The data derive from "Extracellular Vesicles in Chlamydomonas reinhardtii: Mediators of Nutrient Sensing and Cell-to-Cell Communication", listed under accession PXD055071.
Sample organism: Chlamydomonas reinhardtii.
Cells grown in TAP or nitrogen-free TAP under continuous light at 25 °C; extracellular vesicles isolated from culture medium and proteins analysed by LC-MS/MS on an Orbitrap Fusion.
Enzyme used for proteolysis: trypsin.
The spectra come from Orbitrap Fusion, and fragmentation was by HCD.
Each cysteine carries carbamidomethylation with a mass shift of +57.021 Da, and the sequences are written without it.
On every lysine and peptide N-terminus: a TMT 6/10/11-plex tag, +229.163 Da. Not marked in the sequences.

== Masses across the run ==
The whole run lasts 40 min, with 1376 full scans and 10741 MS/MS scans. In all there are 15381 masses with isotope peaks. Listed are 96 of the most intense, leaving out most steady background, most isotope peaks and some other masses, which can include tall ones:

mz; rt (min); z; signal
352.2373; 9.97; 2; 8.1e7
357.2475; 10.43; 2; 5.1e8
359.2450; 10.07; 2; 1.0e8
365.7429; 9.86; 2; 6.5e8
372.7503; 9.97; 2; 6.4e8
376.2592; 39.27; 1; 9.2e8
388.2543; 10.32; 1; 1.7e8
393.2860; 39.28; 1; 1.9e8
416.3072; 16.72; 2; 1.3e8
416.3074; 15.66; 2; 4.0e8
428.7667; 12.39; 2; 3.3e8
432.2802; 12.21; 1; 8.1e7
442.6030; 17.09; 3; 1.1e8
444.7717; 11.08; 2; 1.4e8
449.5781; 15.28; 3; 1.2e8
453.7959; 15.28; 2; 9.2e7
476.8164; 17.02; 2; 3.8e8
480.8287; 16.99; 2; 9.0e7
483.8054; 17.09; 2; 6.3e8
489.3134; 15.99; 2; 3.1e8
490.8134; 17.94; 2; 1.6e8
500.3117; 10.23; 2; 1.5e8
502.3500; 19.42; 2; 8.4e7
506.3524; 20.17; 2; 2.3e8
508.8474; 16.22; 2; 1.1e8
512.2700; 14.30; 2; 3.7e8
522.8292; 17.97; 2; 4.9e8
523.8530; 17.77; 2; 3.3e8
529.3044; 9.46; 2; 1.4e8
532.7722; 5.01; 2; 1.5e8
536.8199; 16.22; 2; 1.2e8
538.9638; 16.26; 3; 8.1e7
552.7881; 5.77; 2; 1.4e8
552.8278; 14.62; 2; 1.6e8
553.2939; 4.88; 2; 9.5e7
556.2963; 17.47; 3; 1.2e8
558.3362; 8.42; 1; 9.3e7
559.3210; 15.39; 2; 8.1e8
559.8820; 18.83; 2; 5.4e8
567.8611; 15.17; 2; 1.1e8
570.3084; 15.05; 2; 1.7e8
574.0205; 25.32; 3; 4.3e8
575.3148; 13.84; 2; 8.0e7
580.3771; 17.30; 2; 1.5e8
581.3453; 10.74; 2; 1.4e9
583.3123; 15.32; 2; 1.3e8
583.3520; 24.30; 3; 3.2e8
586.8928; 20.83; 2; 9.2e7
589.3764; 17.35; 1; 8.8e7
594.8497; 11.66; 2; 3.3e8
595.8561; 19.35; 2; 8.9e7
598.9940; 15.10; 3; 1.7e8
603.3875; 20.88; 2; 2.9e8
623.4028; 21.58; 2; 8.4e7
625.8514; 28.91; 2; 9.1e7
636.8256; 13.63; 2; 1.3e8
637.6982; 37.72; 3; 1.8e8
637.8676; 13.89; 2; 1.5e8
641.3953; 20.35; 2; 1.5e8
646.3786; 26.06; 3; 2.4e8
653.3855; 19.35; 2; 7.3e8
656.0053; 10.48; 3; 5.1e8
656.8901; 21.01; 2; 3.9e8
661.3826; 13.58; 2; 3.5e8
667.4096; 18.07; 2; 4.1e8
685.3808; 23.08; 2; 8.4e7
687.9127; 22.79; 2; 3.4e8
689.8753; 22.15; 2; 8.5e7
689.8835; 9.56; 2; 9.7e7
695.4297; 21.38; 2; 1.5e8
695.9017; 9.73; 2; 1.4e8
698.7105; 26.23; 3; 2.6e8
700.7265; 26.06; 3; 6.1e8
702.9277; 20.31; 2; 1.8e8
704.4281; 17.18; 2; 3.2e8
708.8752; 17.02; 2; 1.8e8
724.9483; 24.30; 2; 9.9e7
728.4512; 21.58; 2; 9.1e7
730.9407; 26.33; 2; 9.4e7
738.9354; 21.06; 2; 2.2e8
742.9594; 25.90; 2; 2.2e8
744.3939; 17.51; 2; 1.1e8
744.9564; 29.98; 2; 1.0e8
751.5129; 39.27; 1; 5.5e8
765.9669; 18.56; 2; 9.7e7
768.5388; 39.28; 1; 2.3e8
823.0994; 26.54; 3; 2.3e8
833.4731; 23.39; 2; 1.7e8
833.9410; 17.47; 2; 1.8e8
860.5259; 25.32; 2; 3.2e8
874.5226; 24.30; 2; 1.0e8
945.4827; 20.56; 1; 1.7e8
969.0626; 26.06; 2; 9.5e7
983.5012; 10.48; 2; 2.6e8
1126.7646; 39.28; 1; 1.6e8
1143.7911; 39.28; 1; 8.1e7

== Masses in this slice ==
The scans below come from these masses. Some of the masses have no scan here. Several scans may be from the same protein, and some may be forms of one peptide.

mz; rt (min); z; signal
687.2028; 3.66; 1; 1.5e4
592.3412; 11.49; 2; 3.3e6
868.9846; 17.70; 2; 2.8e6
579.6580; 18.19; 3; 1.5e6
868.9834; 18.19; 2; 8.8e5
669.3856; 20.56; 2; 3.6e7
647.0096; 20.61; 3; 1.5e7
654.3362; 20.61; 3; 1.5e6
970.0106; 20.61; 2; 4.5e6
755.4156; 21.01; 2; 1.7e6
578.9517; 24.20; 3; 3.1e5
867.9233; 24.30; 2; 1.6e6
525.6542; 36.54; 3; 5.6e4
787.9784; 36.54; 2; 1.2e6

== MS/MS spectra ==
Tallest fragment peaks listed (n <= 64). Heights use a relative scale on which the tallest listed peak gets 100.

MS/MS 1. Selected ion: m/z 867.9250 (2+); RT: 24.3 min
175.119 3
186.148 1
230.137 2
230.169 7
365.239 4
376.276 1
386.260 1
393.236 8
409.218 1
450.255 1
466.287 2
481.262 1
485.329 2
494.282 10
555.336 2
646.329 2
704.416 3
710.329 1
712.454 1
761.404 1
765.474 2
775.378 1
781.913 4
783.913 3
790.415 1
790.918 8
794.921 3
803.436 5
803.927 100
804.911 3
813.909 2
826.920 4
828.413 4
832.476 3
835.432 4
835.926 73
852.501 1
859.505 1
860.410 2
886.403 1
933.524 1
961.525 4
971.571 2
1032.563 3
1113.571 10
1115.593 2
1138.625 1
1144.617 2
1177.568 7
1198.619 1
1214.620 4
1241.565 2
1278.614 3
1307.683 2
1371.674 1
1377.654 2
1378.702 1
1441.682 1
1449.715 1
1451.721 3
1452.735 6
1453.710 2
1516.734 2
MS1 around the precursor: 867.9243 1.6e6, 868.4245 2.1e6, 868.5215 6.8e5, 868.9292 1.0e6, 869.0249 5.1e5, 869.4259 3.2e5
Proposed peptide: YTPLQEAM[+15.9949]M[+15.9949]YAR
Chance of being right: 90%
Other possibilities: nothing close
Protein: Flagellar associated protein (CHLRE_14g614850v5, A0A2K3CXH6)
Annotated peaks:
| m/z | ion |
|---|---|
| 175.119 | y(1) |
| 230.169 | intact tag |
| 365.239 | a(1) |
| 393.236 | b(1) |
| 409.218 | y(3) |
| 466.287 | a(2) |
| 494.282 | b(2) |
| 704.416 | b(4) |
| 710.329 | y(6)-CH4SO |
| 832.476 | b(5) |
| 835.926 | precursor-CH4SO^2 |
| 933.524 | a(6) |
| 961.525 | b(6) |
| 1032.563 | b(7) |
| 1115.593 | b(8)-CH4SO |
| 1177.568 | y(10)-CH4SO |
| 1241.565 | y(10) |
| 1278.614 | y(11)-CH4SO |

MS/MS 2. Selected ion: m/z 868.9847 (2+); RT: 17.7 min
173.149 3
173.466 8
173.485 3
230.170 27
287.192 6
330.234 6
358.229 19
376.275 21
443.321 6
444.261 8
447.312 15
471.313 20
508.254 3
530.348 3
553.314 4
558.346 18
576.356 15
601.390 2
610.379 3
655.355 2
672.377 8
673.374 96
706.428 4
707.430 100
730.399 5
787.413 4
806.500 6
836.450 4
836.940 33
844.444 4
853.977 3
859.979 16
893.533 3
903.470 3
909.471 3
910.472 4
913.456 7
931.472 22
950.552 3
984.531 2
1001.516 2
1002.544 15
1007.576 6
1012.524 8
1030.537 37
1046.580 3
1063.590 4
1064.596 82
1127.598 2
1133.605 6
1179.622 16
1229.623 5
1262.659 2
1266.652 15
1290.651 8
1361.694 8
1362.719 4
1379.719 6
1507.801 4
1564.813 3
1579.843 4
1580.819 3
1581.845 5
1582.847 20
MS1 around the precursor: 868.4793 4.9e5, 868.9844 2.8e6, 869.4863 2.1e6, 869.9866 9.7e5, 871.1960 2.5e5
Proposed peptide: GALSN[+0.9840]GGGSVPYAK
Chance of being right: 99%
Other possibilities: nothing close
Protein: Flagellar associated protein (CHLRE_14g614850v5, A0A2K3CXH6)
Annotated peaks:
| m/z | ion |
|---|---|
| 230.170 | intact tag |
| 287.192 | b(1) |
| 330.234 | a(2) |
| 358.229 | b(2) |
| 376.275 | y(1) |
| 443.321 | a(3) |
| 447.312 | y(2) |
| 471.313 | b(3) |
| 530.348 | a(4) |
| 558.346 | b(4) |
| 610.379 | y(3) |
| 655.355 | b(5)-H2O |
| 673.374 | b(5) |
| 707.430 | y(4) |
| 730.399 | b(6) |
| 787.413 | b(7) |
| 806.500 | y(5) |
| 844.444 | b(8) |
| 859.979 | precursor-H2O^2 |
| 893.533 | y(6) |
| 903.470 | a(9) |
| 913.456 | b(9)-H2O |
| 931.472 | b(9) |
| 950.552 | y(7) |
| 1002.544 | a(10) |
| 1007.576 | y(8) |
| 1012.524 | b(10)-H2O |
| 1030.537 | b(10) |
| 1046.580 | y(9)-H2O |
| 1064.596 | y(9) |
| 1127.598 | b(11) |
| 1179.622 | y(10) |
| 1262.659 | a(12) |
| 1266.652 | y(11) |
| 1290.651 | b(12) |
| 1361.694 | b(13) |
| 1362.719 | y(12)-NH3 |

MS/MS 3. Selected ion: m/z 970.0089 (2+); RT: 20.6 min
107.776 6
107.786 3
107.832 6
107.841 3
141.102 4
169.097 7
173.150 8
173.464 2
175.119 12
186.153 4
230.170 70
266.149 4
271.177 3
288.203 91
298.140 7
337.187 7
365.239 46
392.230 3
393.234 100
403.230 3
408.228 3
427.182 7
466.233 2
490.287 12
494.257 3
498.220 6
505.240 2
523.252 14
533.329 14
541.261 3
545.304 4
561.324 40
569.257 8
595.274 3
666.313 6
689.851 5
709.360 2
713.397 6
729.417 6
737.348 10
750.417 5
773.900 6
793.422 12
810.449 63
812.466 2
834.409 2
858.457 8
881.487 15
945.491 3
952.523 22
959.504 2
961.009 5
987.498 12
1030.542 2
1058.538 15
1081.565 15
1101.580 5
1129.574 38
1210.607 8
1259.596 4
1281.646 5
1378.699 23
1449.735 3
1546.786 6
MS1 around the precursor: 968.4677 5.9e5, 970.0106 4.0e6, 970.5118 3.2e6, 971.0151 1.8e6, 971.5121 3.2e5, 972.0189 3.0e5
Proposed peptide: YPAPAEEAAPPAAADLR
Chance of being right: 99%
Other possibilities: nothing close
Protein: Flagellar associated protein (CHLRE_14g614850v5, A0A2K3CXH6)
Annotated peaks:
| m/z | ion |
|---|---|
| 141.102 | int. PA-CO |
| 169.097 | int. PA |
| 175.119 | y(1) |
| 230.170 | intact tag |
| 266.149 | int. PAP |
| 271.177 | y(2)-NH3 |
| 288.203 | y(2) |
| 298.140 | int. PAE |
| 337.187 | int. PAPA |
| 365.239 | a(1) |
| 393.234 | b(1) |
| 403.230 | y(3) |
| 408.228 | int. PPAAA |
| 427.182 | int. PAEE |
| 466.233 | int. PAPAE |
| 490.287 | b(2) |
| 498.220 | int. PAEEA |
| 523.252 | int. PPAAAD |
| 533.329 | a(3) |
| 545.304 | y(5) |
| 561.324 | b(3) |
| 569.257 | int. PAEEAA |
| 595.274 | int. PAPAEE |
| 689.851 | y(14)^2 |
| 713.397 | y(7) |
| 729.417 | b(5) |
| 773.900 | y(16)^2 |
| 793.422 | y(8)-NH3 |
| 810.449 | y(8) |
| 858.457 | b(6) |
| 881.487 | y(9) |
| 952.523 | y(10) |
| 959.504 | a(7) |
| 961.009 | precursor-H2O^2 |
| 987.498 | b(7) |
| 1030.542 | a(8) |
| 1058.538 | b(8) |
| 1081.565 | y(11) |
| 1101.580 | a(9) |
| 1129.574 | b(9) |
| 1210.607 | y(12) |
| 1281.646 | y(13) |
| 1378.699 | y(14) |
| 1449.735 | y(15) |
| 1546.786 | y(16) |

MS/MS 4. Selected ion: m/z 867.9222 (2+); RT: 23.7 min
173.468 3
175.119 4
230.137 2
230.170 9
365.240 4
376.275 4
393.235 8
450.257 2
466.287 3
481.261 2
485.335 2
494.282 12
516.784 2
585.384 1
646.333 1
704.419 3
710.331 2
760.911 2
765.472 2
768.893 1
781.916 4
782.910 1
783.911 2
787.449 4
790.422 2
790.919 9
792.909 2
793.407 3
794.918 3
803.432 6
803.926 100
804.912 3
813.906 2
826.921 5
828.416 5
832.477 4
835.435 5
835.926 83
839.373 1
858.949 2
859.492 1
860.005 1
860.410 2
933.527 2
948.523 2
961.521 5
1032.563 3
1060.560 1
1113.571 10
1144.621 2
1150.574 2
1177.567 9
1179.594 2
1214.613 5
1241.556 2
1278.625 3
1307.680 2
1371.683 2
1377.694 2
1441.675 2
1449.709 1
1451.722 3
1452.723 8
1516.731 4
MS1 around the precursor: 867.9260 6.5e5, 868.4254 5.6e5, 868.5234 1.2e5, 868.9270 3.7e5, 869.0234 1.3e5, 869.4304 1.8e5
The same precursor as scan 1. The peaks in common include that scan's b(1), b(2), b(4), b(5), b(6), b(7), y(1) and y(10).
Proposed peptide: YTPLQEAM[+15.9949]M[+15.9949]YAR
Chance of being right: 90%
Other possibilities: nothing close
Protein: Flagellar associated protein (CHLRE_14g614850v5, A0A2K3CXH6)
Annotated peaks:
| m/z | ion |
|---|---|
| 175.119 | y(1) |
| 230.170 | intact tag |
| 365.240 | a(1) |
| 393.235 | b(1) |
| 466.287 | a(2) |
| 494.282 | b(2) |
| 704.419 | b(4) |
| 710.331 | y(6)-CH4SO |
| 832.477 | b(5) |
| 835.926 | precursor-CH4SO^2 |
| 839.373 | y(7)-CH4SO |
| 933.527 | a(6) |
| 961.521 | b(6) |
| 1032.563 | b(7) |
| 1177.567 | y(10)-CH4SO |
| 1179.594 | b(8) |
| 1241.556 | y(10) |
| 1278.625 | y(11)-CH4SO |

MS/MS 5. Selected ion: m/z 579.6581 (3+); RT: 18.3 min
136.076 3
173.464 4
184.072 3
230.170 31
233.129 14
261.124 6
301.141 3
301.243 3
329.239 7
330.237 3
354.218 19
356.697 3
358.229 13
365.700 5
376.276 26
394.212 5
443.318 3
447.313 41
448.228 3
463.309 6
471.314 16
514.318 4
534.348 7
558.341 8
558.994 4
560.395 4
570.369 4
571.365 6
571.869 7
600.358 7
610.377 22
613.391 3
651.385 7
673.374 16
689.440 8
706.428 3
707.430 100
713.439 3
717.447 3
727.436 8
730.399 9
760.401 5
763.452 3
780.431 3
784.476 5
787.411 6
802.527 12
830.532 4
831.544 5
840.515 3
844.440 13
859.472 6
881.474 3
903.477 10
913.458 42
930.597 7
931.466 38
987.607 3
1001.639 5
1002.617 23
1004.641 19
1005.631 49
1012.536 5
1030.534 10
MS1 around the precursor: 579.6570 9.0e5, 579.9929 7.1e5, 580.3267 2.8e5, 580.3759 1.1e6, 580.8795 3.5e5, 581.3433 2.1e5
The same neutral mass as scan 2, at another charge. Recurring here: that scan's b(7), b(8), b(9), b(10), y(1), y(2), y(3) and y(4).
Proposed peptide: GALSN[+0.9840]GGGSVPYAK
Chance of being right: 99%
Other possibilities: nothing close
Protein: Flagellar associated protein (CHLRE_14g614850v5, A0A2K3CXH6)
Annotated peaks:
| m/z | ion |
|---|---|
| 136.076 | imm. Y |
| 230.170 | intact tag |
| 233.129 | int. PY-CO |
| 261.124 | int. PY |
| 330.237 | a(2) |
| 354.218 | y(4)^2 |
| 358.229 | b(2) |
| 376.276 | y(1) |
| 443.318 | a(3) |
| 447.313 | y(2) |
| 471.314 | b(3) |
| 558.341 | b(4) |
| 610.377 | y(3) |
| 673.374 | b(5) |
| 707.430 | y(4) |
| 730.399 | b(6) |
| 787.411 | b(7) |
| 844.440 | b(8) |
| 903.477 | a(9) |
| 913.458 | b(9)-H2O |
| 931.466 | b(9) |
| 1012.536 | b(10)-H2O |
| 1030.534 | b(10) |

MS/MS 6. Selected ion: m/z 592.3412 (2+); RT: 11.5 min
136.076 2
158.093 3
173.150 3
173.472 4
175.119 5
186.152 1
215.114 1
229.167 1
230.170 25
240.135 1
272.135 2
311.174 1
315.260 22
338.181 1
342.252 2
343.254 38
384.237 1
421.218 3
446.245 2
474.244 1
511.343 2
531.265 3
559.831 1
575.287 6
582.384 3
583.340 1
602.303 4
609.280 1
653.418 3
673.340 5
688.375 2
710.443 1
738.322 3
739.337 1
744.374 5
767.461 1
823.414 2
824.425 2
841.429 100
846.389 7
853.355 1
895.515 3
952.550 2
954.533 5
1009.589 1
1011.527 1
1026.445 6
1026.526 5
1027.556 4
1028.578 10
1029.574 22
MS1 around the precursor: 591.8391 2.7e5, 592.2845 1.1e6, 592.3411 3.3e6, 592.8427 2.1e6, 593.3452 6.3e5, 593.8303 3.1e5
Proposed peptide: LPAAAGGGAGGR
Chance of being right: 99%
Other possibilities: nothing close
Protein: Flagellar associated protein (CHLRE_14g614850v5, A0A2K3CXH6)
Annotated peaks:
| m/z | ion |
|---|---|
| 158.093 | y(1)-NH3 |
| 175.119 | y(1) |
| 215.114 | y(2)-NH3 |
| 230.170 | intact tag |
| 240.135 | int. PAA |
| 272.135 | y(3)-NH3 |
| 311.174 | int. PAAA |
| 315.260 | a(1) |
| 343.254 | b(1) |
| 421.218 | y(11)^2 |
| 474.244 | y(6) |
| 511.343 | b(3) |
| 531.265 | y(7) |
| 582.384 | b(4) |
| 583.340 | precursor-H2O^2 |
| 602.303 | y(8) |
| 653.418 | b(5) |
| 673.340 | y(9) |
| 710.443 | b(6) |
| 744.374 | y(10) |
| 767.461 | b(7) |
| 841.429 | y(11) |
| 895.515 | b(9) |
| 952.550 | b(10) |

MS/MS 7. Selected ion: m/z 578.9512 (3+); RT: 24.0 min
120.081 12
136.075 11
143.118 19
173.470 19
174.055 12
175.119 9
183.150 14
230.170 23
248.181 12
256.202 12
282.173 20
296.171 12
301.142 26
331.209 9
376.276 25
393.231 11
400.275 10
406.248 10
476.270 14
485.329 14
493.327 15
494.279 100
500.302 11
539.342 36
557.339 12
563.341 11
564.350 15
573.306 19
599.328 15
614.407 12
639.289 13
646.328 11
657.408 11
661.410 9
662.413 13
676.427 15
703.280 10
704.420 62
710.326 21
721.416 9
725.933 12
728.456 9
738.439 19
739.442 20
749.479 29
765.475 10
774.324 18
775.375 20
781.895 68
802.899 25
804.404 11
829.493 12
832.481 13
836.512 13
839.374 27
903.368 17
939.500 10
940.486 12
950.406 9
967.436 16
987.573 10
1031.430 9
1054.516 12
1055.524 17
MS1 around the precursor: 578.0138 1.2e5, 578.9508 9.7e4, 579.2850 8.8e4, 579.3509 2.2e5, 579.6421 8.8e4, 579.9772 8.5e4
Same neutral mass as scan 4, in a different charge state and at about the same time. The peaks in common include that scan's b(1), b(2), b(4), b(5) and y(1).
Proposed peptide: YTPLQEAM[+15.9949]M[+15.9949]YAR
Chance of being right: 99%
Other possibilities: nothing close
Protein: Flagellar associated protein (CHLRE_14g614850v5, A0A2K3CXH6)
Annotated peaks:
| m/z | ion |
|---|---|
| 136.075 | imm. Y |
| 175.119 | y(1) |
| 230.170 | intact tag |
| 393.231 | b(1) |
| 476.270 | b(2)-H2O |
| 494.279 | b(2) |
| 563.341 | a(3) |
| 639.289 | y(5)-CH4SO |
| 703.280 | y(5) |
| 704.420 | b(4) |
| 710.326 | y(6)-CH4SO |
| 774.324 | y(6) |
| 832.481 | b(5) |
| 839.374 | y(7)-CH4SO |
| 903.368 | y(7) |
| 1031.430 | y(8) |

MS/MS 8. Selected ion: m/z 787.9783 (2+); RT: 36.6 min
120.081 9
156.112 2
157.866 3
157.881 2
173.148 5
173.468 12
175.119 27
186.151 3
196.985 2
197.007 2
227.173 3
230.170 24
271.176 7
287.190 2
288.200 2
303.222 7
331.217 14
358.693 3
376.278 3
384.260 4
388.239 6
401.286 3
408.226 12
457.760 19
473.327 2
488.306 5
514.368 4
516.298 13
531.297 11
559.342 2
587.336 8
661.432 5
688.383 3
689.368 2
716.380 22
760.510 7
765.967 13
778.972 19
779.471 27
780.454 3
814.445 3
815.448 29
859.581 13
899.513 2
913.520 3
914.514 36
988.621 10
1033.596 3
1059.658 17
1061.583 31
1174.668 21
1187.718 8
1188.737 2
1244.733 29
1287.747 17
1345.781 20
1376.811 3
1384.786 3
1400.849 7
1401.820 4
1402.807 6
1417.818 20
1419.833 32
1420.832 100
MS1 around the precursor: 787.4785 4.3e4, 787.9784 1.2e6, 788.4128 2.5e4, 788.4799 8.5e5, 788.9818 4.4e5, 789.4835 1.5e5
Proposed peptide: TGQAEVVFLLLR
Chance of being right: 99%
Other possibilities: nothing close
Protein: Flagellar associated protein (CHLRE_14g614850v5, A0A2K3CXH6)
Annotated peaks:
| m/z | ion |
|---|---|
| 120.081 | imm. F |
| 175.119 | y(1) |
| 227.173 | int. LL |
| 230.170 | intact tag |
| 271.176 | y(2)-NH3 |
| 288.200 | y(2) |
| 303.222 | a(1) |
| 331.217 | b(1) |
| 384.260 | y(3)-NH3 |
| 388.239 | b(2) |
| 401.286 | y(3) |
| 488.306 | a(3) |
| 514.368 | y(4) |
| 516.298 | b(3) |
| 559.342 | a(4) |
| 587.336 | b(4) |
| 661.432 | y(5) |
| 688.383 | a(5) |
| 716.380 | b(5) |
| 760.510 | y(6) |
| 778.972 | precursor-H2O^2 |
| 779.471 | precursor-NH3^2 |
| 815.448 | b(6) |
| 859.581 | y(7) |
| 914.514 | b(7) |
| 988.621 | y(8) |
| 1059.658 | y(9) |
| 1061.583 | b(8) |
| 1174.668 | b(9) |
| 1187.718 | y(10) |
| 1244.733 | y(11) |
| 1287.747 | b(10) |
| 1400.849 | b(11) |

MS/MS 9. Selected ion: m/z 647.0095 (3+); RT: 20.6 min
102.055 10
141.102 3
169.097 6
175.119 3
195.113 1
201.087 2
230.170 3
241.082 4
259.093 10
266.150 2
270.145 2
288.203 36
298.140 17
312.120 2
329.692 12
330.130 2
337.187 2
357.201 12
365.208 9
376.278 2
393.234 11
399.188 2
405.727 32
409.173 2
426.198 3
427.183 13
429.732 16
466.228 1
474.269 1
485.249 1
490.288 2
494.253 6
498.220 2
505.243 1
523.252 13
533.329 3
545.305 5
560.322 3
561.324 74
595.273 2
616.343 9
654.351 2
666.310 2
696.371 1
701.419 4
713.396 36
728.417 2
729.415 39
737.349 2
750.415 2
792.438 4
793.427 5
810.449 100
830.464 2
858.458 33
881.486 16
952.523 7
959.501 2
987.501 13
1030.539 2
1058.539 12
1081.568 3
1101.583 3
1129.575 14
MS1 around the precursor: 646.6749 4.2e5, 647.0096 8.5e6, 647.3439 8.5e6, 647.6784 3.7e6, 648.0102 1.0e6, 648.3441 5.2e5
Same neutral mass as scan 3, at another charge and at about the same time. Recurring here: scan 3's y(1), y(2), y(5), y(7), y(8), y(9), y(10) and y(11).
Proposed peptide: YPAPAEEAAPPAAADLR
Chance of being right: 99%
Other possibilities: nothing close
Protein: Flagellar associated protein (CHLRE_14g614850v5, A0A2K3CXH6)
Annotated peaks:
| m/z | ion |
|---|---|
| 102.055 | imm. E |
| 141.102 | int. PA-CO |
| 169.097 | int. PA |
| 175.119 | y(1) |
| 195.113 | int. PP |
| 201.087 | int. AE |
| 230.170 | intact tag |
| 241.082 | int. EE-H2O |
| 259.093 | int. EE |
| 266.150 | int. PAP |
| 288.203 | y(2) |
| 298.140 | int. PAE |
| 312.120 | int. AEE-H2O |
| 330.130 | int. AEE |
| 337.187 | int. PAPA |
| 357.201 | y(7)^2 |
| 393.234 | b(1) |
| 405.727 | y(8)^2 |
| 426.198 | int. PAAAD |
| 427.183 | int. PAEE |
| 466.228 | int. PAPAE |
| 474.269 | y(4) |
| 490.288 | b(2) |
| 498.220 | int. PAEEA |
| 523.252 | int. PPAAAD |
| 533.329 | a(3) |
| 545.305 | y(5) |
| 561.324 | b(3) |
| 595.273 | int. PAPAEE |
| 616.343 | y(6) |
| 696.371 | y(7)-NH3 |
| 701.419 | a(5) |
| 713.396 | y(7) |
| 729.415 | b(5) |
| 792.438 | y(8)-H2O |
| 793.427 | y(8)-NH3 |
| 810.449 | y(8) |
| 830.464 | a(6) |
| 858.458 | b(6) |
| 881.486 | y(9) |
| 952.523 | y(10) |
| 959.501 | a(7) |
| 987.501 | b(7) |
| 1030.539 | a(8) |
| 1058.539 | b(8) |
| 1081.568 | y(11) |
| 1101.583 | a(9) |
| 1129.575 | b(9) |

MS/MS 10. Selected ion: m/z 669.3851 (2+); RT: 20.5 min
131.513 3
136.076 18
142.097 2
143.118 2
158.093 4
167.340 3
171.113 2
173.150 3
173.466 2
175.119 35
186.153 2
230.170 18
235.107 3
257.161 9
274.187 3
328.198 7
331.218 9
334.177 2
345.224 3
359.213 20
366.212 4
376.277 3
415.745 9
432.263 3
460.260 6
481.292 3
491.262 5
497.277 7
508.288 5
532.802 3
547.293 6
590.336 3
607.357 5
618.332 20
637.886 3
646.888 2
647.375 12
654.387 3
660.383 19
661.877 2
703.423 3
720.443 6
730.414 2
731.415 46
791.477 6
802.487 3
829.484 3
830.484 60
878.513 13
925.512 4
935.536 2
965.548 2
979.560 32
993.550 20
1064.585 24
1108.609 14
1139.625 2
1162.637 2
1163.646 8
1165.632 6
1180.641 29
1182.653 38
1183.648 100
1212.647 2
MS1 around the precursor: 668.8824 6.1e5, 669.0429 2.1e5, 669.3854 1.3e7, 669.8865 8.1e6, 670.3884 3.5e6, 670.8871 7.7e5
Proposed peptide: ETSALVYAVR
Chance of being right: 99%
Other possibilities: nothing close
Protein: Flagellar associated protein (CHLRE_14g614850v5, A0A2K3CXH6)
Annotated peaks:
| m/z | ion |
|---|---|
| 136.076 | imm. Y |
| 143.118 | int. AV-CO |
| 158.093 | y(1)-NH3 |
| 171.113 | int. AV |
| 175.119 | y(1) |
| 230.170 | intact tag |
| 235.107 | int. YA |
| 257.161 | y(2)-NH3 |
| 274.187 | y(2) |
| 328.198 | y(3)-NH3 |
| 331.218 | a(1) |
| 334.177 | int. VYA |
| 345.224 | y(3) |
| 359.213 | b(1) |
| 432.263 | a(2) |
| 460.260 | b(2) |
| 491.262 | y(4)-NH3 |
| 508.288 | y(4) |
| 547.293 | b(3) |
| 590.336 | y(5)-NH3 |
| 607.357 | y(5) |
| 618.332 | b(4) |
| 660.383 | precursor-H2O^2 |
| 703.423 | y(6)-NH3 |
| 720.443 | y(6) |
| 731.415 | b(5) |
| 791.477 | y(7) |
| 802.487 | a(6) |
| 830.484 | b(6) |
| 878.513 | y(8) |
| 965.548 | a(7) |
| 979.560 | y(9) |
| 993.550 | b(7) |
| 1064.585 | b(8) |
| 1163.646 | b(9) |

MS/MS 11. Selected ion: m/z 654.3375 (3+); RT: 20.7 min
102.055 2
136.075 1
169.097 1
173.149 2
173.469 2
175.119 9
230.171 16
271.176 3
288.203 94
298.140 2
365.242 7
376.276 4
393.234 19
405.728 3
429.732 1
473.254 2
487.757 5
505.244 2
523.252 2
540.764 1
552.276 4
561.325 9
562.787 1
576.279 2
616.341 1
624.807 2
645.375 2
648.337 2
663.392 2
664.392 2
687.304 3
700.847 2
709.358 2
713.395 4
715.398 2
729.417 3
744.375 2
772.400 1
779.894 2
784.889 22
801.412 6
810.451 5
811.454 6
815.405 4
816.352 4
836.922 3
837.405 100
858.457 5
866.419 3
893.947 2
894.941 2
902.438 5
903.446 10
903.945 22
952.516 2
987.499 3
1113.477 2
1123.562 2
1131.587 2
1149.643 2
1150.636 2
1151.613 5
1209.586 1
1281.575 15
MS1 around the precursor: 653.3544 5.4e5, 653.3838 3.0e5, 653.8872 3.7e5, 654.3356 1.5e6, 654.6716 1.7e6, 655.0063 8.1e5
Compared with scan 9, this peptide measures about 21.98 Da heavier. Recurring here: scan 9's b(6), y(1), y(2), y(6), y(7), y(8), y(8)^2 and y(10).
Proposed peptide: YPAPAEEAAPPAAADLR + a sodium ion in place of a proton (+21.982 Da) (site open)
Chance of being right: 90%
Other possibilities: nothing close
Protein: Flagellar associated protein (CHLRE_14g614850v5, A0A2K3CXH6)
Annotated peaks:
| m/z | ion |
|---|---|
| 102.055 | imm. E |
| 136.075 | imm. Y |
| 169.097 | int. PA |
| 175.119 | y(1) |
| 230.171 | intact tag |
| 271.176 | y(2)-NH3 |
| 288.203 | y(2) |
| 298.140 | int. PAE |
| 365.242 | a(1) |
| 393.234 | b(1) |
| 405.728 | y(8)^2 |
| 523.252 | int. PPAAAD |
| 552.276 | y(11)^2 |
| 561.325 | b(3) |
| 616.341 | y(6) |
| 648.337 | precursor-H2O^3 |
| 700.847 | y(14)^2 |
| 713.395 | y(7) |
| 729.417 | b(5) |
| 784.889 | y(16)^2 |
| 810.451 | y(8) |
| 811.454 | y(8) M+1 |
| 858.457 | b(6) |
| 952.516 | y(10) |

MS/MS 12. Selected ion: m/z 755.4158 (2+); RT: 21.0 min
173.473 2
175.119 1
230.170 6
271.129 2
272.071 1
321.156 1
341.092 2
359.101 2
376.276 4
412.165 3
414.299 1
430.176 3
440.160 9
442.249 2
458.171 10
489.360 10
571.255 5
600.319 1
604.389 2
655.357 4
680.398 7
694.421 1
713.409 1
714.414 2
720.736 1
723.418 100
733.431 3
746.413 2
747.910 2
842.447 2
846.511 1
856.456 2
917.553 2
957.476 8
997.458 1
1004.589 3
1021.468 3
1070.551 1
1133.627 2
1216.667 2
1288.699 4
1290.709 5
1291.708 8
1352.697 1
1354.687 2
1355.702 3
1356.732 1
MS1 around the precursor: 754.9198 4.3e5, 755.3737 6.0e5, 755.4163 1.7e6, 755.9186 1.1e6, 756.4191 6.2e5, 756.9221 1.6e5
Proposed peptide: M[+15.9949]ESALEDLK
Chance of being right: 90%
Other possibilities: nothing close
Protein: Flagellar associated protein (CHLRE_14g614850v5, A0A2K3CXH6)
Annotated peaks:
| m/z | ion |
|---|---|
| 230.170 | intact tag |
| 376.276 | y(1) |
| 442.249 | b(2)-CH4SO |
| 489.360 | y(2) |
| 600.319 | b(4)-CH4SO |
| 604.389 | y(3) |
| 713.409 | b(5)-CH4SO |
| 723.418 | precursor-CH4SO^2 |
| 733.431 | y(4) |
| 746.413 | precursor-H2O^2 |
| 842.447 | b(6)-CH4SO |
| 846.511 | y(5) |
| 917.553 | y(6) |
| 957.476 | b(7)-CH4SO |
| 1004.589 | y(7) |
| 1021.468 | b(7) |
| 1070.551 | b(8)-CH4SO |
| 1133.627 | y(8) |

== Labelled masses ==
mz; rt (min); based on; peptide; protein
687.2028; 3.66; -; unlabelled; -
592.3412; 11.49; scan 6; LPAAAGGGAGGR; Flagellar associated protein (A0A2K3CXH6)
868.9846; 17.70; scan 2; GALSN[+0.9840]GGGSVPYAK; Flagellar associated protein (A0A2K3CXH6)
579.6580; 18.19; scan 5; GALSN[+0.9840]GGGSVPYAK; Flagellar associated protein (A0A2K3CXH6)
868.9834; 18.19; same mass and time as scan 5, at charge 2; GALSN[+0.9840]GGGSVPYAK; Flagellar associated protein (A0A2K3CXH6)
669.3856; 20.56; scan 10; ETSALVYAVR; Flagellar associated protein (A0A2K3CXH6)
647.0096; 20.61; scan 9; YPAPAEEAAPPAAADLR; Flagellar associated protein (A0A2K3CXH6)
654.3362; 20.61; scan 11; YPAPAEEAAPPAAADLR with a sodium ion in place of a proton (+21.982 Da) (unlocalised); Flagellar associated protein (A0A2K3CXH6)
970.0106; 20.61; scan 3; YPAPAEEAAPPAAADLR; Flagellar associated protein (A0A2K3CXH6)
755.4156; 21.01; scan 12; M[+15.9949]ESALEDLK; Flagellar associated protein (A0A2K3CXH6)
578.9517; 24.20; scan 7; YTPLQEAM[+15.9949]M[+15.9949]YAR; Flagellar associated protein (A0A2K3CXH6)
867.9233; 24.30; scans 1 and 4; YTPLQEAM[+15.9949]M[+15.9949]YAR; Flagellar associated protein (A0A2K3CXH6)
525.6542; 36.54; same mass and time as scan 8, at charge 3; TGQAEVVFLLLR; Flagellar associated protein (A0A2K3CXH6)
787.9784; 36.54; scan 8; TGQAEVVFLLLR; Flagellar associated protein (A0A2K3CXH6)

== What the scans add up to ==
- Scans 1, 2, 3, 4, 5, 6, 7, 8, 9, 10, 11 and 12: 7 peptides of Flagellar associated protein (CHLRE_14g614850v5, A0A2K3CXH6). These scans cover residues 684-695, 1209-1217, 1282-1298, 1369-1378, 1613-1624 and 1626-1651 of its 2057 residues.